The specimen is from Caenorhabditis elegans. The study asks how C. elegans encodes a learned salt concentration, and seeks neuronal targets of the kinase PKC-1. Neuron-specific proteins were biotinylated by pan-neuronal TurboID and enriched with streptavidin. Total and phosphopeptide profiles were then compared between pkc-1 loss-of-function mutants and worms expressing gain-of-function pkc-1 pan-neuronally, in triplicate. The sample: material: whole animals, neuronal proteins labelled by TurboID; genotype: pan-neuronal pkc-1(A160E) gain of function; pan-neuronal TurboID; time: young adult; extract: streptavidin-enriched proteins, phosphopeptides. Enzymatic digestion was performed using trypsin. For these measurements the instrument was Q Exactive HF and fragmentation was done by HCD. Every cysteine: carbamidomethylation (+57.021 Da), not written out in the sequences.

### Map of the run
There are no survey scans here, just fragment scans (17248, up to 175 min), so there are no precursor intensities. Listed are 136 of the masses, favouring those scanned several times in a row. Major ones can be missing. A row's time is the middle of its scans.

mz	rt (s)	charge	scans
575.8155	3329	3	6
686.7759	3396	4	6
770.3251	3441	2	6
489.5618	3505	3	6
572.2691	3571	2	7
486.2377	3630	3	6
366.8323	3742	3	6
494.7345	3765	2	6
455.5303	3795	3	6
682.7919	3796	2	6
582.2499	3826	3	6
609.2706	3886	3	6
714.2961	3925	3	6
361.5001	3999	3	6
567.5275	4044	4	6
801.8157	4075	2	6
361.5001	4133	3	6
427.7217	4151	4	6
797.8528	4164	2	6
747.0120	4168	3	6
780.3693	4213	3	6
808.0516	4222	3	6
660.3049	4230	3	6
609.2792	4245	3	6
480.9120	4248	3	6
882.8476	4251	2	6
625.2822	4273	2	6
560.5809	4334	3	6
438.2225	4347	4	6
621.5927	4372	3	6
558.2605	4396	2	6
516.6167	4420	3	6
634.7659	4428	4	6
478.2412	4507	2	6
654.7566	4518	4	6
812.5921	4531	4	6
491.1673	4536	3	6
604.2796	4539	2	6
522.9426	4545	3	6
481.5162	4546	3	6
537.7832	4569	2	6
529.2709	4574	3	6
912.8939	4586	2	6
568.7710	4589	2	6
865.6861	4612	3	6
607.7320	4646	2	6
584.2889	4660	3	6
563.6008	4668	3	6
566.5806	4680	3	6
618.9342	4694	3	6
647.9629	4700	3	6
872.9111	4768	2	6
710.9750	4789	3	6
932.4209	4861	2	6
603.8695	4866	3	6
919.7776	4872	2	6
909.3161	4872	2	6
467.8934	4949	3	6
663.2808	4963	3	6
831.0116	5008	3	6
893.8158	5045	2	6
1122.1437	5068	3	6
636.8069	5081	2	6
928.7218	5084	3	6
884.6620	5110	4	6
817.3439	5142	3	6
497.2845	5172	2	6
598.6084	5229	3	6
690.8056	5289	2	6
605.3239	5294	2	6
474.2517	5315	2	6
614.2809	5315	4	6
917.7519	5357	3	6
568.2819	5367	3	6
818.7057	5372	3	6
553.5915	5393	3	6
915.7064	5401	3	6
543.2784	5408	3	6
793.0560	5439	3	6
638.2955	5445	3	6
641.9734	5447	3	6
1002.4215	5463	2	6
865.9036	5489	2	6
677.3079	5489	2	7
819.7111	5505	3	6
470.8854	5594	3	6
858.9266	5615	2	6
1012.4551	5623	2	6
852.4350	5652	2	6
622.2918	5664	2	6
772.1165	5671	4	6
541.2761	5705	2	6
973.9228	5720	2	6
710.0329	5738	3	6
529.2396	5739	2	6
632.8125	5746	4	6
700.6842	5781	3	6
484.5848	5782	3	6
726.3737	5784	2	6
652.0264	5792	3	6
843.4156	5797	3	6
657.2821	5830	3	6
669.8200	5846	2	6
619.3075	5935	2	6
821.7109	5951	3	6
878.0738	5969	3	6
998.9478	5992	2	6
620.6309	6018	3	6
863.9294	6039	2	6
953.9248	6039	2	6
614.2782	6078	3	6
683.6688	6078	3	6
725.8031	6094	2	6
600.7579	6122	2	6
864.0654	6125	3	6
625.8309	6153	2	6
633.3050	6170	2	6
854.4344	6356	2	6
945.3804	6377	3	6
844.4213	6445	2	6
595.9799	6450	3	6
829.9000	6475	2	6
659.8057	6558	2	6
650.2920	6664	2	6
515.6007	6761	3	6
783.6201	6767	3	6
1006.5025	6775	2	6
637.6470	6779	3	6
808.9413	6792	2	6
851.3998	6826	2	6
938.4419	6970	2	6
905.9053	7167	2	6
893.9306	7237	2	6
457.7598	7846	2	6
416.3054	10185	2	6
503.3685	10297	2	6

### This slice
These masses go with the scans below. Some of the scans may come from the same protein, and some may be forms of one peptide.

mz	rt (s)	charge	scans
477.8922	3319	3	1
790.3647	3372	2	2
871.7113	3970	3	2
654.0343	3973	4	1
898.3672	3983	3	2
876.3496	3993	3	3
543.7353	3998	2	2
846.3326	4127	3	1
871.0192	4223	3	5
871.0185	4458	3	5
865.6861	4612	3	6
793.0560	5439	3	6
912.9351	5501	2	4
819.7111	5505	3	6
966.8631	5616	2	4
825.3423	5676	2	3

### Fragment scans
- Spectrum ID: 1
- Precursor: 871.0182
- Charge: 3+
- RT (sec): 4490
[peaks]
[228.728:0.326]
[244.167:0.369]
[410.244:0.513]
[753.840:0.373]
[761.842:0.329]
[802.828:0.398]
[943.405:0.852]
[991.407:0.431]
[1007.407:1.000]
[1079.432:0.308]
Fragment matches: 1007.41 is b9, 943.41 is b9-CH4SO, 410.24 is y4-H3PO4, 802.83 is y13^2, 753.84 is y13-H3PO4^2, 244.17 is y2
Possible peptides:
* KM[Oxidation]EDSEDGVPTYCSNDMKPS[Phospho]PK (60%)
* something unlisted (40%)
Source protein: JNK-interacting protein (unc-16, P34609), if the peptide is right

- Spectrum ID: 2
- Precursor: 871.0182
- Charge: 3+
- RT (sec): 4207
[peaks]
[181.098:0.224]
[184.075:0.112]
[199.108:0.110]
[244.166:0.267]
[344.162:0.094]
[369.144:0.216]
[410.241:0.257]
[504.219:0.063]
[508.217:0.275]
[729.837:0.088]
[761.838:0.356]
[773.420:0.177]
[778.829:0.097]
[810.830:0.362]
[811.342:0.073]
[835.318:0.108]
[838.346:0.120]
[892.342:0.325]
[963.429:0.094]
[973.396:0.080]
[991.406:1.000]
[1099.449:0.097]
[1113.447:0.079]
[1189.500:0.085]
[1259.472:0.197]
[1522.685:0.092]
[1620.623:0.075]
Fragment matches: 991.41 is b9, 810.83 is y13^2, 761.84 is y13-H3PO4^2, 892.34 is b8, 508.22 is y4, 244.17 is y2, 410.24 is y4-H3PO4, 181.10 is internal PT-H2O, 1259.47 is y10, 838.35 is precursor-H3PO4^3, 199.11 is internal PT, 835.32 is b7, 778.83 is y13-CH4SO^2, 1099.45 is y9, 1522.69 is y13-H3PO4, 1189.50 is b11, 973.40 is b9-H2O, 1620.62 is y13, 504.22 is b4
Possible peptides:
* KMEDSEDGVPTYCSNDM[Oxidation]KPS[Phospho]PK (90%)
Source protein: JNK-interacting protein (unc-16, P34609)

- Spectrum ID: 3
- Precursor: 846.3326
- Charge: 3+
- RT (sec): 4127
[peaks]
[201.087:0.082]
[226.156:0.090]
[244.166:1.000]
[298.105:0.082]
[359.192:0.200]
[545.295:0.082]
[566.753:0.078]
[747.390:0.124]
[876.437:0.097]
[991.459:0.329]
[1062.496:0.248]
Fragment matches: 244.17 is y2, 991.46 is y9, 1062.50 is y10, 359.19 is y3, 747.39 is y7, 876.44 is y8, 226.16 is y2-H2O, 545.30 is y5, 201.09 is b2
Possible peptides:
* EAAS[Phospho]PKQS[Phospho]EEEEADETTSVDPK (90%)
Source protein: JNK-interacting protein (unc-16, P34609)

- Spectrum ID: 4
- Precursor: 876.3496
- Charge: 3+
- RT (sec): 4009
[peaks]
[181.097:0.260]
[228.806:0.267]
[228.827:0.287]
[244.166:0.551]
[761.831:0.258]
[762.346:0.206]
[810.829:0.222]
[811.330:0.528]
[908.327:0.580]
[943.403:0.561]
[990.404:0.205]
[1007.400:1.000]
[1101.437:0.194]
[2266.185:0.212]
Fragment matches: 1007.40 is b9, 908.33 is b8, 943.40 is b9-CH4SO, 244.17 is y2, 761.83 is y13-H3PO4^2, 810.83 is y13^2
Possible peptides:
* KM[Oxidation]EDSEDGVPTYCSNDM[Oxidation]KPS[Phospho]PK (45%)
* KM[Oxidation]EDSEDGVPTYCS[Phospho]NDM[Oxidation]KPSPK (5%)
* KM[Oxidation]EDSEDGVPT[Phospho]YCSNDM[Oxidation]KPSPK (5%)
* something unlisted (45%)
The doubt is over which residue is modified.
Source protein: JNK-interacting protein (unc-16, P34609), if the peptide is right

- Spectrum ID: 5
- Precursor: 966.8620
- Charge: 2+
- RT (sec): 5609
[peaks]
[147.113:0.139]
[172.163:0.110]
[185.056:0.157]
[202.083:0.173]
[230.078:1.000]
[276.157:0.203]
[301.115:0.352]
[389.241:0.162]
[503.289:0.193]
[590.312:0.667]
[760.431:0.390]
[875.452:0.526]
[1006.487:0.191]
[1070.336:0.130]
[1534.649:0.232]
Fragment matches: 230.08 is b2, 590.31 is y5, 875.45 is y8, 760.43 is y7, 301.12 is b3, 1534.65 is y14-H3PO4, 276.16 is y2, 503.29 is y4, 1006.49 is y9, 202.08 is a2, 389.24 is y3, 147.11 is y1
Possible peptides:
* NDADS[Phospho]DDNMDGLSNLEK (99%)
Source protein: Proteasome component Ecm29 N-terminal domain-containing protein (ecps-1, Q18983)

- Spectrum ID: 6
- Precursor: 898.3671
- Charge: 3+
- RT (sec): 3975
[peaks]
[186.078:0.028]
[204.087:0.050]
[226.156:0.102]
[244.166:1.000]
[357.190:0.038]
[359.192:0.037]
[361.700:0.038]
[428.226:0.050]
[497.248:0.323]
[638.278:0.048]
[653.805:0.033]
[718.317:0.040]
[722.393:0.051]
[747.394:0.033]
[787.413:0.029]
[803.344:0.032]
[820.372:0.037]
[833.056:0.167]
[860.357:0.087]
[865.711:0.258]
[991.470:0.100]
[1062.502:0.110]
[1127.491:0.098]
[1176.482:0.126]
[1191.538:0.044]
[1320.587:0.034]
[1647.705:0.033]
Compared with scan 3, this peptide measures about 156.10 Da heavier. Recurring here: scan 3's y2, y3, y7, y9 and y10. Shifted by that mass: scan 3's b2 to 357.19 (b3 here).
Fragment matches: 244.17 is y2, 497.25 is b5-H3PO4, 865.71 is precursor-H3PO4^3, 1176.48 is b21-H3PO4^2, 1062.50 is y10, 226.16 is y2-H2O, 991.47 is y9, 860.36 is b15-H3PO4^2, 722.39 is b7-H3PO4, 428.23 is b4, 638.28 is b11-H3PO4^2, 1191.54 is y11, 357.19 is b3, 361.70 is b7-H3PO4^2, 820.37 is b7, 359.19 is y3, 1320.59 is y12, 1647.71 is y15-H3PO4, 747.39 is y7, 803.34 is b7-NH3
Possible peptides:
* REAAS[Phospho]PKQS[Phospho]EEEEADETTSVDPK (99%)
Source protein: JNK-interacting protein (unc-16, P34609)

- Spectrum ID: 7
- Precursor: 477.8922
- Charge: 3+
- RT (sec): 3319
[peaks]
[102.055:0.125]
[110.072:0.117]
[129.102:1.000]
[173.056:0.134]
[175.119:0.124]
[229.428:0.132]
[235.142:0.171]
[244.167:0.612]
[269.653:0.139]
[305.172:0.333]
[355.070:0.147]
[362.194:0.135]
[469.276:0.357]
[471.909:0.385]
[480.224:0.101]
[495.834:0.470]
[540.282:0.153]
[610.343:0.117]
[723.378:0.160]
Fragment matches: 129.10 is y1-H2O, 244.17 is y2, 469.28 is y5, 305.17 is y7-H3PO4^2, 235.14 is y5^2, 723.38 is y9-H3PO4, 540.28 is b6, 269.65 is y6-H3PO4^2, 362.19 is y9-H3PO4^2, 173.06 is b2
Possible peptides:
* DGAKPAAGGAS[Phospho]PGAPK (90%)
Source protein: Collagen triple helix repeat protein (C03C11.1, Q9XVT6)

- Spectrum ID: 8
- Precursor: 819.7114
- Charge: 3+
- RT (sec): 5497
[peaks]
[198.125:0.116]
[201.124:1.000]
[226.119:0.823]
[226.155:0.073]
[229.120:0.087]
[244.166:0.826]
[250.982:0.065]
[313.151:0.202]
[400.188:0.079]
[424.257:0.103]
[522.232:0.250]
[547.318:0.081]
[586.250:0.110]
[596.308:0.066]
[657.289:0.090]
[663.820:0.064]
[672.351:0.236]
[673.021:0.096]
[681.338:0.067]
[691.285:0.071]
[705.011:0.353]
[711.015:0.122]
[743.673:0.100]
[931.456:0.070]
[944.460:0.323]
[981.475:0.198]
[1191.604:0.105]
Fragment matches: 201.12 is a2, 244.17 is y2, 226.12 is internal PQ, 522.23 is y4, 313.15 is internal PQS, 981.48 is y8, 198.13 is internal PQ-CO, 586.25 is internal PQSSAD, 1191.60 is y10, 424.26 is y4-H3PO4, 743.67 is y20^3, 229.12 is b2, 547.32 is y10-H3PO4^2, 226.16 is y2-H2O, 681.34 is y12-H3PO4^2, 596.31 is y10^2
Possible peptides:
* DIPQSSADALTS[Phospho]PITTKEPT[Phospho]PK (65%)
* DIPQSSADALT[Phospho]SPITTKEPT[Phospho]PK (10%)
* DIPQS[Phospho]SADALTSPITTKEPT[Phospho]PK (5%)
* DIPQSS[Phospho]ADALTSPITTKEPT[Phospho]PK (5%)
The doubt is over which residue is modified.
Source protein: JNK-interacting protein (unc-16, P34609)

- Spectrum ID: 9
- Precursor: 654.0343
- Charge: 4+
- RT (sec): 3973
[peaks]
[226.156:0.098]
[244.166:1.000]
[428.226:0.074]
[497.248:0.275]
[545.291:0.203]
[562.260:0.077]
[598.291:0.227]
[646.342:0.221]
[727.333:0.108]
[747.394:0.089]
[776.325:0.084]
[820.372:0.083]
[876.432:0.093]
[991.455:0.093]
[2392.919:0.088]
Against scan 6, this peptide measures about 79.97 Da lighter. Shared peaks include that scan's b4, b7, y2, y7 and y9.
Fragment matches: 244.17 is y2, 497.25 is b5-H3PO4, 598.29 is b11-H3PO4^2, 646.34 is y6, 545.29 is y5, 727.33 is b13-H3PO4^2, 226.16 is y2-H2O, 991.46 is y9, 876.43 is y8, 747.39 is y7, 776.33 is b13^2, 820.37 is b7, 428.23 is b4
Possible peptides:
* REAAS[Phospho]PKQSEEEEADETTSVDPK (95%)
Source protein: JNK-interacting protein (unc-16, P34609)

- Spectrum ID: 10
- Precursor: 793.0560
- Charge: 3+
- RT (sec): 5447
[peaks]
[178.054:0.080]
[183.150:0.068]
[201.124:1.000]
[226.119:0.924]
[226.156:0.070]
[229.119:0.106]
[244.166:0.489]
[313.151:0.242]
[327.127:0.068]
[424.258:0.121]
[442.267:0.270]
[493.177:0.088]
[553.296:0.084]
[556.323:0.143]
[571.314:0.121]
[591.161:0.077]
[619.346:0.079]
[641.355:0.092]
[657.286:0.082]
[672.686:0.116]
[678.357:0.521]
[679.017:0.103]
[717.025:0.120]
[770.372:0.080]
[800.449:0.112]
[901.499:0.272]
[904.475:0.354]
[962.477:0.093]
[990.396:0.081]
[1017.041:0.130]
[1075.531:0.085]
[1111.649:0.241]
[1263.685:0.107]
Fragment matches: 201.12 is a2, 226.12 is internal PQ, 244.17 is y2, 901.50 is y8, 442.27 is y4, 313.15 is internal PQS, 1111.65 is y10, 556.32 is y10^2, 571.31 is y5, 424.26 is y4-H2O, 717.03 is y20^3, 800.45 is y7, 229.12 is b2, 962.48 is y18^2, 641.36 is y12-H3PO4^2, 553.30 is y5-H2O, 226.16 is y2-H2O
Possible peptides:
* DIPQSSADALTS[Phospho]PITTKEPTPK (70%)
* DIPQSSADALT[Phospho]SPITTKEPTPK (15%)
* something unlisted (15%)
The doubt is over which residue is modified.
Source protein: JNK-interacting protein (unc-16, P34609)

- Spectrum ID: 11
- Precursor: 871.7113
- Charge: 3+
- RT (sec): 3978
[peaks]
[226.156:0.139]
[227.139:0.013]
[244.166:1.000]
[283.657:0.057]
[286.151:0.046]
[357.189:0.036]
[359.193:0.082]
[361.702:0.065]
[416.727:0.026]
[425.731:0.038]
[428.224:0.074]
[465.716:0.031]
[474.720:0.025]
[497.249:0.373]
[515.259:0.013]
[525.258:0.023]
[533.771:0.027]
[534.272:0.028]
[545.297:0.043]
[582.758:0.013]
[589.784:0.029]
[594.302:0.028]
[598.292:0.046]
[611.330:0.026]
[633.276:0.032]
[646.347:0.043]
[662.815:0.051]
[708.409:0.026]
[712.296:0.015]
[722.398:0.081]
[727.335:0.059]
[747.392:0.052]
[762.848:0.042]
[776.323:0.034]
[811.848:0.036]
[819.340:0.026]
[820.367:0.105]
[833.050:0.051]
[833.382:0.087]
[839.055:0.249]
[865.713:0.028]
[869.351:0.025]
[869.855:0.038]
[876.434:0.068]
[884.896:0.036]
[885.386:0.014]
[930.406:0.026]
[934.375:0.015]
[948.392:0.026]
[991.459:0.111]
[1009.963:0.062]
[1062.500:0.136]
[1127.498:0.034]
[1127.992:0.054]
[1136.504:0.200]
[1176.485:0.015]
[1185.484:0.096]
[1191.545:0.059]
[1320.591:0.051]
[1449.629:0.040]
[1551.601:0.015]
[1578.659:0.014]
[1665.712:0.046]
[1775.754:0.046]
The same neutral mass as scan 9, at another charge and at about the same time. The peaks in common include scan 9's b7, b13^2, y2, y5, y6, y7, y8 and y9.
Fragment matches: 244.17 is y2, 497.25 is b5-H3PO4, 839.06 is precursor-H3PO4^3, 1136.50 is b21-H3PO4^2, 226.16 is y2-H2O, 1062.50 is y10, 991.46 is y9, 820.37 is b7, 1185.48 is b21^2, 359.19 is y3, 722.40 is b7-H3PO4, 428.22 is b4, 876.43 is y8, 361.70 is b7-H3PO4^2, 1009.96 is y18^2, 1191.55 is y11, 727.34 is b13-H3PO4^2, 1127.99 is b20^2, 747.39 is y7, 1320.59 is y12, 662.82 is b12-H3PO4^2, 286.15 is b2, 598.29 is b11-H3PO4^2, 1665.71 is y15, 1775.75 is y16-H2O, 545.30 is y5, 646.35 is y6, 762.85 is b14-H3PO4^2, 1449.63 is y13, 425.73 is b8-H3PO4^2, 869.86 is b15^2 isotope, 811.85 is b14^2, 884.90 is b16-H3PO4^2, 357.19 is b3, 776.32 is b13^2, 465.72 is b8-H2O^2, 594.30 is b6-H3PO4, 865.71 is precursor-H2O^3, 534.27 is b10-H3PO4^2 isotope, 533.77 is b10-H3PO4^2, 869.35 is b15^2, 474.72 is b8^2, 1176.49 is b21-H2O^2, 1578.66 is y14, 227.14 is y2-NH3, 582.76 is b10^2
Possible peptides:
* REAAS[Phospho]PKQSEEEEADETTSVDPK (99%)
Source protein: JNK-interacting protein (unc-16, P34609)

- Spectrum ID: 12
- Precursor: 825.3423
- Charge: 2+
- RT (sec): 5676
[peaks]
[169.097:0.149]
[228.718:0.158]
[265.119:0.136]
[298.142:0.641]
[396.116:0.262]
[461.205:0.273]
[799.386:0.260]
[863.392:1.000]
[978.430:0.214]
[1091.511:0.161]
Fragment matches: 863.39 is y7, 298.14 is b3-H3PO4, 461.21 is b4-H3PO4, 396.12 is b3, 978.43 is y8, 1091.51 is y9, 169.10 is b2-H3PO4
Possible peptides:
* S[Phospho]VEYIDPDM[Oxidation]ISER (90%)
Source protein: JNK-interacting protein (unc-16, P34609)

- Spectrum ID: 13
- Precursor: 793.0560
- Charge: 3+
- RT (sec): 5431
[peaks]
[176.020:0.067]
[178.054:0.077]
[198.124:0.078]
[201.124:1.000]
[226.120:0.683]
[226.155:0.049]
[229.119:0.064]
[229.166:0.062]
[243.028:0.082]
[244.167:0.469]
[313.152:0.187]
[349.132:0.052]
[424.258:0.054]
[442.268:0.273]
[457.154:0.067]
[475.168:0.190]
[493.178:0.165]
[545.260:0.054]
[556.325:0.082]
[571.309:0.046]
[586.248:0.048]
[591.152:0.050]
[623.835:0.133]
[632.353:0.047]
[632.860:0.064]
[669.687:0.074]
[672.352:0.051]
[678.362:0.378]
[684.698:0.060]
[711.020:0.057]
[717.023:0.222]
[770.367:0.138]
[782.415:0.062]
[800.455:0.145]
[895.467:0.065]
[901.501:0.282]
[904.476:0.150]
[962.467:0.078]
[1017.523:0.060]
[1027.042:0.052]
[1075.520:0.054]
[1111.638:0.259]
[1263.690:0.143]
Fragment matches: 201.12 is a2, 226.12 is internal PQ, 244.17 is y2, 901.50 is y8, 442.27 is y4, 1111.64 is y10, 717.02 is y20^3, 313.15 is internal PQS, 800.46 is y7, 556.33 is y10^2, 962.47 is y18^2, 198.12 is internal PQ-CO, 229.12 is b2, 782.42 is y14^2, 424.26 is y4-H2O, 226.16 is y2-H2O, 586.25 is internal PQSSAD, 571.31 is y5
Possible peptides:
* DIPQSSADALTS[Phospho]PITTKEPTPK (75%)
* DIPQSSADALT[Phospho]SPITTKEPTPK (10%)
* something unlisted (15%)
The doubt is over which residue is modified.
Source protein: JNK-interacting protein (unc-16, P34609)

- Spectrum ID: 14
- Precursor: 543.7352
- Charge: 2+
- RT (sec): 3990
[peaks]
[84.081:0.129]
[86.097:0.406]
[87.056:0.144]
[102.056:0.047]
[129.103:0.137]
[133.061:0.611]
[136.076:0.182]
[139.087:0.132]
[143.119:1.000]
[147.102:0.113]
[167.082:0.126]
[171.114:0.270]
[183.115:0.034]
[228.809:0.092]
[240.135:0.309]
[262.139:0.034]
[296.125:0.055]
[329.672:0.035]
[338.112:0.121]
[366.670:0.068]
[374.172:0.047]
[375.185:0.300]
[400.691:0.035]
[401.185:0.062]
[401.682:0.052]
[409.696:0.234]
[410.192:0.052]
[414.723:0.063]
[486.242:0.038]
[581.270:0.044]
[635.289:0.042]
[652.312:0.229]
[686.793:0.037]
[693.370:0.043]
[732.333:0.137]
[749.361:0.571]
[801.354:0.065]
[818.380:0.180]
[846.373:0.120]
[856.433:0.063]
Fragment matches: 143.12 is a2, 133.06 is y1, 749.36 is y6, 86.10 is imm L/I, 240.14 is b3-H3PO4, 375.19 is y6^2, 171.11 is b2, 409.70 is y7-H3PO4^2, 652.31 is y5, 136.08 is imm Y, 818.38 is y7-H3PO4, 87.06 is imm N, 732.33 is y6-NH3, 338.11 is b3, 366.67 is y6-NH3^2, 856.43 is b8-H3PO4, 296.13 is y2, 102.06 is imm E, 581.27 is y4, 693.37 is b7-H3PO4
Possible peptides:
* GIS[Phospho]PAREYN (99%)
Source protein: Serine/threonine-protein kinase RIO3 (riok-3, P34649)

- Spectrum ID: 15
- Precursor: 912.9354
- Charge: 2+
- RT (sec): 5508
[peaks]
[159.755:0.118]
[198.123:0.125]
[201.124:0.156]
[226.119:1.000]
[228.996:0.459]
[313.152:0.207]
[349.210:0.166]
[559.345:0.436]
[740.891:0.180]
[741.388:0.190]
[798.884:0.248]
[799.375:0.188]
Fragment matches: 559.35 is y5, 798.88 is y15^2, 313.15 is internal PQS, 349.21 is y3, 201.12 is a2
Possible peptides:
* DIPQSSADALTS[Phospho]PITTK (40%)
* DIPQSS[Phospho]ADALTSPITTK (5%)
* DIPQSSADALT[Phospho]SPITTK (5%)
* DIPQS[Phospho]SADALTSPITTK (5%)
* something unlisted (45%)
The doubt is over which residue is modified.
Source protein: JNK-interacting protein (unc-16, P34609), if the peptide is right

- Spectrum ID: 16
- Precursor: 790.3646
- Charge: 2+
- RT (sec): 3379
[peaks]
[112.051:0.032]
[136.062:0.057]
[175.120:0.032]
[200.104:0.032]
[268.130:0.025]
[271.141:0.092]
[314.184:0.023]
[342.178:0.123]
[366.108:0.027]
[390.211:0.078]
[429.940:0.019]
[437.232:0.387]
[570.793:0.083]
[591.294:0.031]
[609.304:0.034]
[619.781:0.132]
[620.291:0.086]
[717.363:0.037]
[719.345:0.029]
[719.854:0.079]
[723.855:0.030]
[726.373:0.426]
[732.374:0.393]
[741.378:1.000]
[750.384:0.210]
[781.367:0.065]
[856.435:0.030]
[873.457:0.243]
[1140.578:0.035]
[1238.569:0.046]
Fragment matches: 741.38 is precursor-H3PO4^2, 437.23 is y8^2, 873.46 is y8, 619.78 is y11^2, 342.18 is b5, 271.14 is b4, 570.79 is y11-H3PO4^2, 390.21 is y4, 781.37 is precursor-H2O^2, 1238.57 is y11, 1140.58 is y11-H3PO4, 609.30 is b8-H3PO4, 175.12 is y1, 200.10 is b3, 856.44 is y8-NH3, 366.11 is internal PST[Phospho], 314.18 is a5
Possible peptides:
* AAGAAPST[Phospho]PRTEGASR (85%)
* something unlisted (15%)
Source protein: SWI/SNF Subunit INI1 DNA binding domain-containing protein (snfc-5, Q21831)

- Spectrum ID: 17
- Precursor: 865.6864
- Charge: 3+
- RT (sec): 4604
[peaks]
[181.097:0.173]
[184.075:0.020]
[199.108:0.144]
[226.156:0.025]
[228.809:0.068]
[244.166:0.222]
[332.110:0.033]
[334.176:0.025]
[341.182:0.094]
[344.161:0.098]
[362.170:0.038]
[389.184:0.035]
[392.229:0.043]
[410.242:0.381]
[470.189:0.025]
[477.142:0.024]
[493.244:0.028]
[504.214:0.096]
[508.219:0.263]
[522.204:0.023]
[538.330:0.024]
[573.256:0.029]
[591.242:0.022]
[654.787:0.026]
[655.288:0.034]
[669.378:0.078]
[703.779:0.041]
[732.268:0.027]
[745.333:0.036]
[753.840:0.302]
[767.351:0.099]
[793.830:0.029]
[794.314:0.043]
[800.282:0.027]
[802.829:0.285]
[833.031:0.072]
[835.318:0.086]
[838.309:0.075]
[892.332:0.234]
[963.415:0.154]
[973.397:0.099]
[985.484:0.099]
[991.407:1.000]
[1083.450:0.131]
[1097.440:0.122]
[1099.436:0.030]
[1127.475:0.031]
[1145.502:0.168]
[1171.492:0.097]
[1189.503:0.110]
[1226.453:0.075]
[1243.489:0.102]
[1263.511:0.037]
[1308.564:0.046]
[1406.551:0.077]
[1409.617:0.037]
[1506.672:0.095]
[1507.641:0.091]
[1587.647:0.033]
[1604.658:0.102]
Against scan 2, this peptide measures about 16.00 Da lighter. Shared peaks include scan 2's b4, b7, b8, b9, b11, y2 and y4. Moved by the same mass, divided by the ion's charge: that scan's y9 to 1083.45, y10 to 1243.49, y13 to 1604.66, y13^2 to 802.83.
Fragment matches: 991.41 is b9, 410.24 is y4-H3PO4, 753.84 is y13-H3PO4^2, 802.83 is y13^2, 508.22 is y4, 892.33 is b8, 244.17 is y2, 181.10 is internal PT-H2O, 1145.50 is y10-H3PO4, 963.42 is a9, 199.11 is internal PT, 1083.45 is y9, 1189.50 is b11, 1243.49 is y10, 1604.66 is y13, 973.40 is b9-H2O, 985.48 is y9-H3PO4, 767.35 is y6, 344.16 is internal PTY-H2O, 1171.49 is b11-H2O, 504.21 is b4, 1506.67 is y13-H3PO4, 835.32 is b7, 669.38 is y6-H3PO4, 1406.55 is y11, 1226.45 is y10-NH3, 833.03 is precursor-H3PO4^3, 1308.56 is y11-H3PO4, 794.31 is y13-NH3^2, 703.78 is y11^2, 362.17 is internal PTY, 1409.62 is y12-H3PO4, 389.18 is b3, 655.29 is y11-H3PO4^2 isotope, 332.11 is internal EDS, 1587.65 is y13-NH3, 1127.48 is b20-H3PO4^2, 573.26 is y10-H3PO4^2, 793.83 is y13-H2O^2, 493.24 is y9-H3PO4^2, 654.79 is y11-H3PO4^2, 226.16 is y2-H2O, 477.14 is internal CSND, 538.33 is y5-H3PO4, 522.20 is internal PTYC, 591.24 is b5
Possible peptides:
* KMEDSEDGVPTYCSNDMKPS[Phospho]PK (99%)
Source protein: JNK-interacting protein (unc-16, P34609)

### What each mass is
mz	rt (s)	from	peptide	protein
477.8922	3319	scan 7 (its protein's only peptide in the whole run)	DGAKPAAGGAS[Phospho]PGAPK	C03C11.1 (rests on one peptide)
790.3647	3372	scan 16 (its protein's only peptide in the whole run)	AAGAAPST[Phospho]PRTEGASR	snfc-5 (rests on one peptide)
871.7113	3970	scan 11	REAAS[Phospho]PKQSEEEEADETTSVDPK	unc-16
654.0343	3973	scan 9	REAAS[Phospho]PKQSEEEEADETTSVDPK	unc-16
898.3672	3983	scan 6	REAAS[Phospho]PKQS[Phospho]EEEEADETTSVDPK	unc-16
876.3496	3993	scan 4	KM[Oxidation]EDSEDGVPTYCSNDM[Oxidation]KPS[Phospho]PK (only a guess)	unc-16, if the peptide is right
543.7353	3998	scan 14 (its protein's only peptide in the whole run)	GIS[Phospho]PAREYN	riok-3 (rests on one peptide)
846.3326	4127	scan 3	EAAS[Phospho]PKQS[Phospho]EEEEADETTSVDPK	unc-16
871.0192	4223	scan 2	KMEDSEDGVPTYCSNDM[Oxidation]KPS[Phospho]PK	unc-16
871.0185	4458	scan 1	KM[Oxidation]EDSEDGVPTYCSNDMKPS[Phospho]PK (uncertain)	unc-16, if the peptide is right
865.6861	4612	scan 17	KMEDSEDGVPTYCSNDMKPS[Phospho]PK	unc-16
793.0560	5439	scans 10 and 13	DIPQSSADALTS[Phospho]PITTKEPTPK (site uncertain)	unc-16
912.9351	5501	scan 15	DIPQSSADALTS[Phospho]PITTK (only a guess)	unc-16, if the peptide is right
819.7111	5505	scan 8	DIPQSSADALTS[Phospho]PITTKEPT[Phospho]PK (site uncertain)	unc-16
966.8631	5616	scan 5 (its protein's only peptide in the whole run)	NDADS[Phospho]DDNMDGLSNLEK	ecps-1 (rests on one peptide)
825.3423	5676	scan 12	S[Phospho]VEYIDPDM[Oxidation]ISER	unc-16

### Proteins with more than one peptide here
- Scans 2, 3, 6, 8, 9, 10, 11, 12, 13 and 17: 5 peptides of JNK-interacting protein (unc-16, P34609). These scans cover residues 275-319, 544-556 and 770-791 of its 1190 residues. Scans 1, 4 and 15 may belong here too.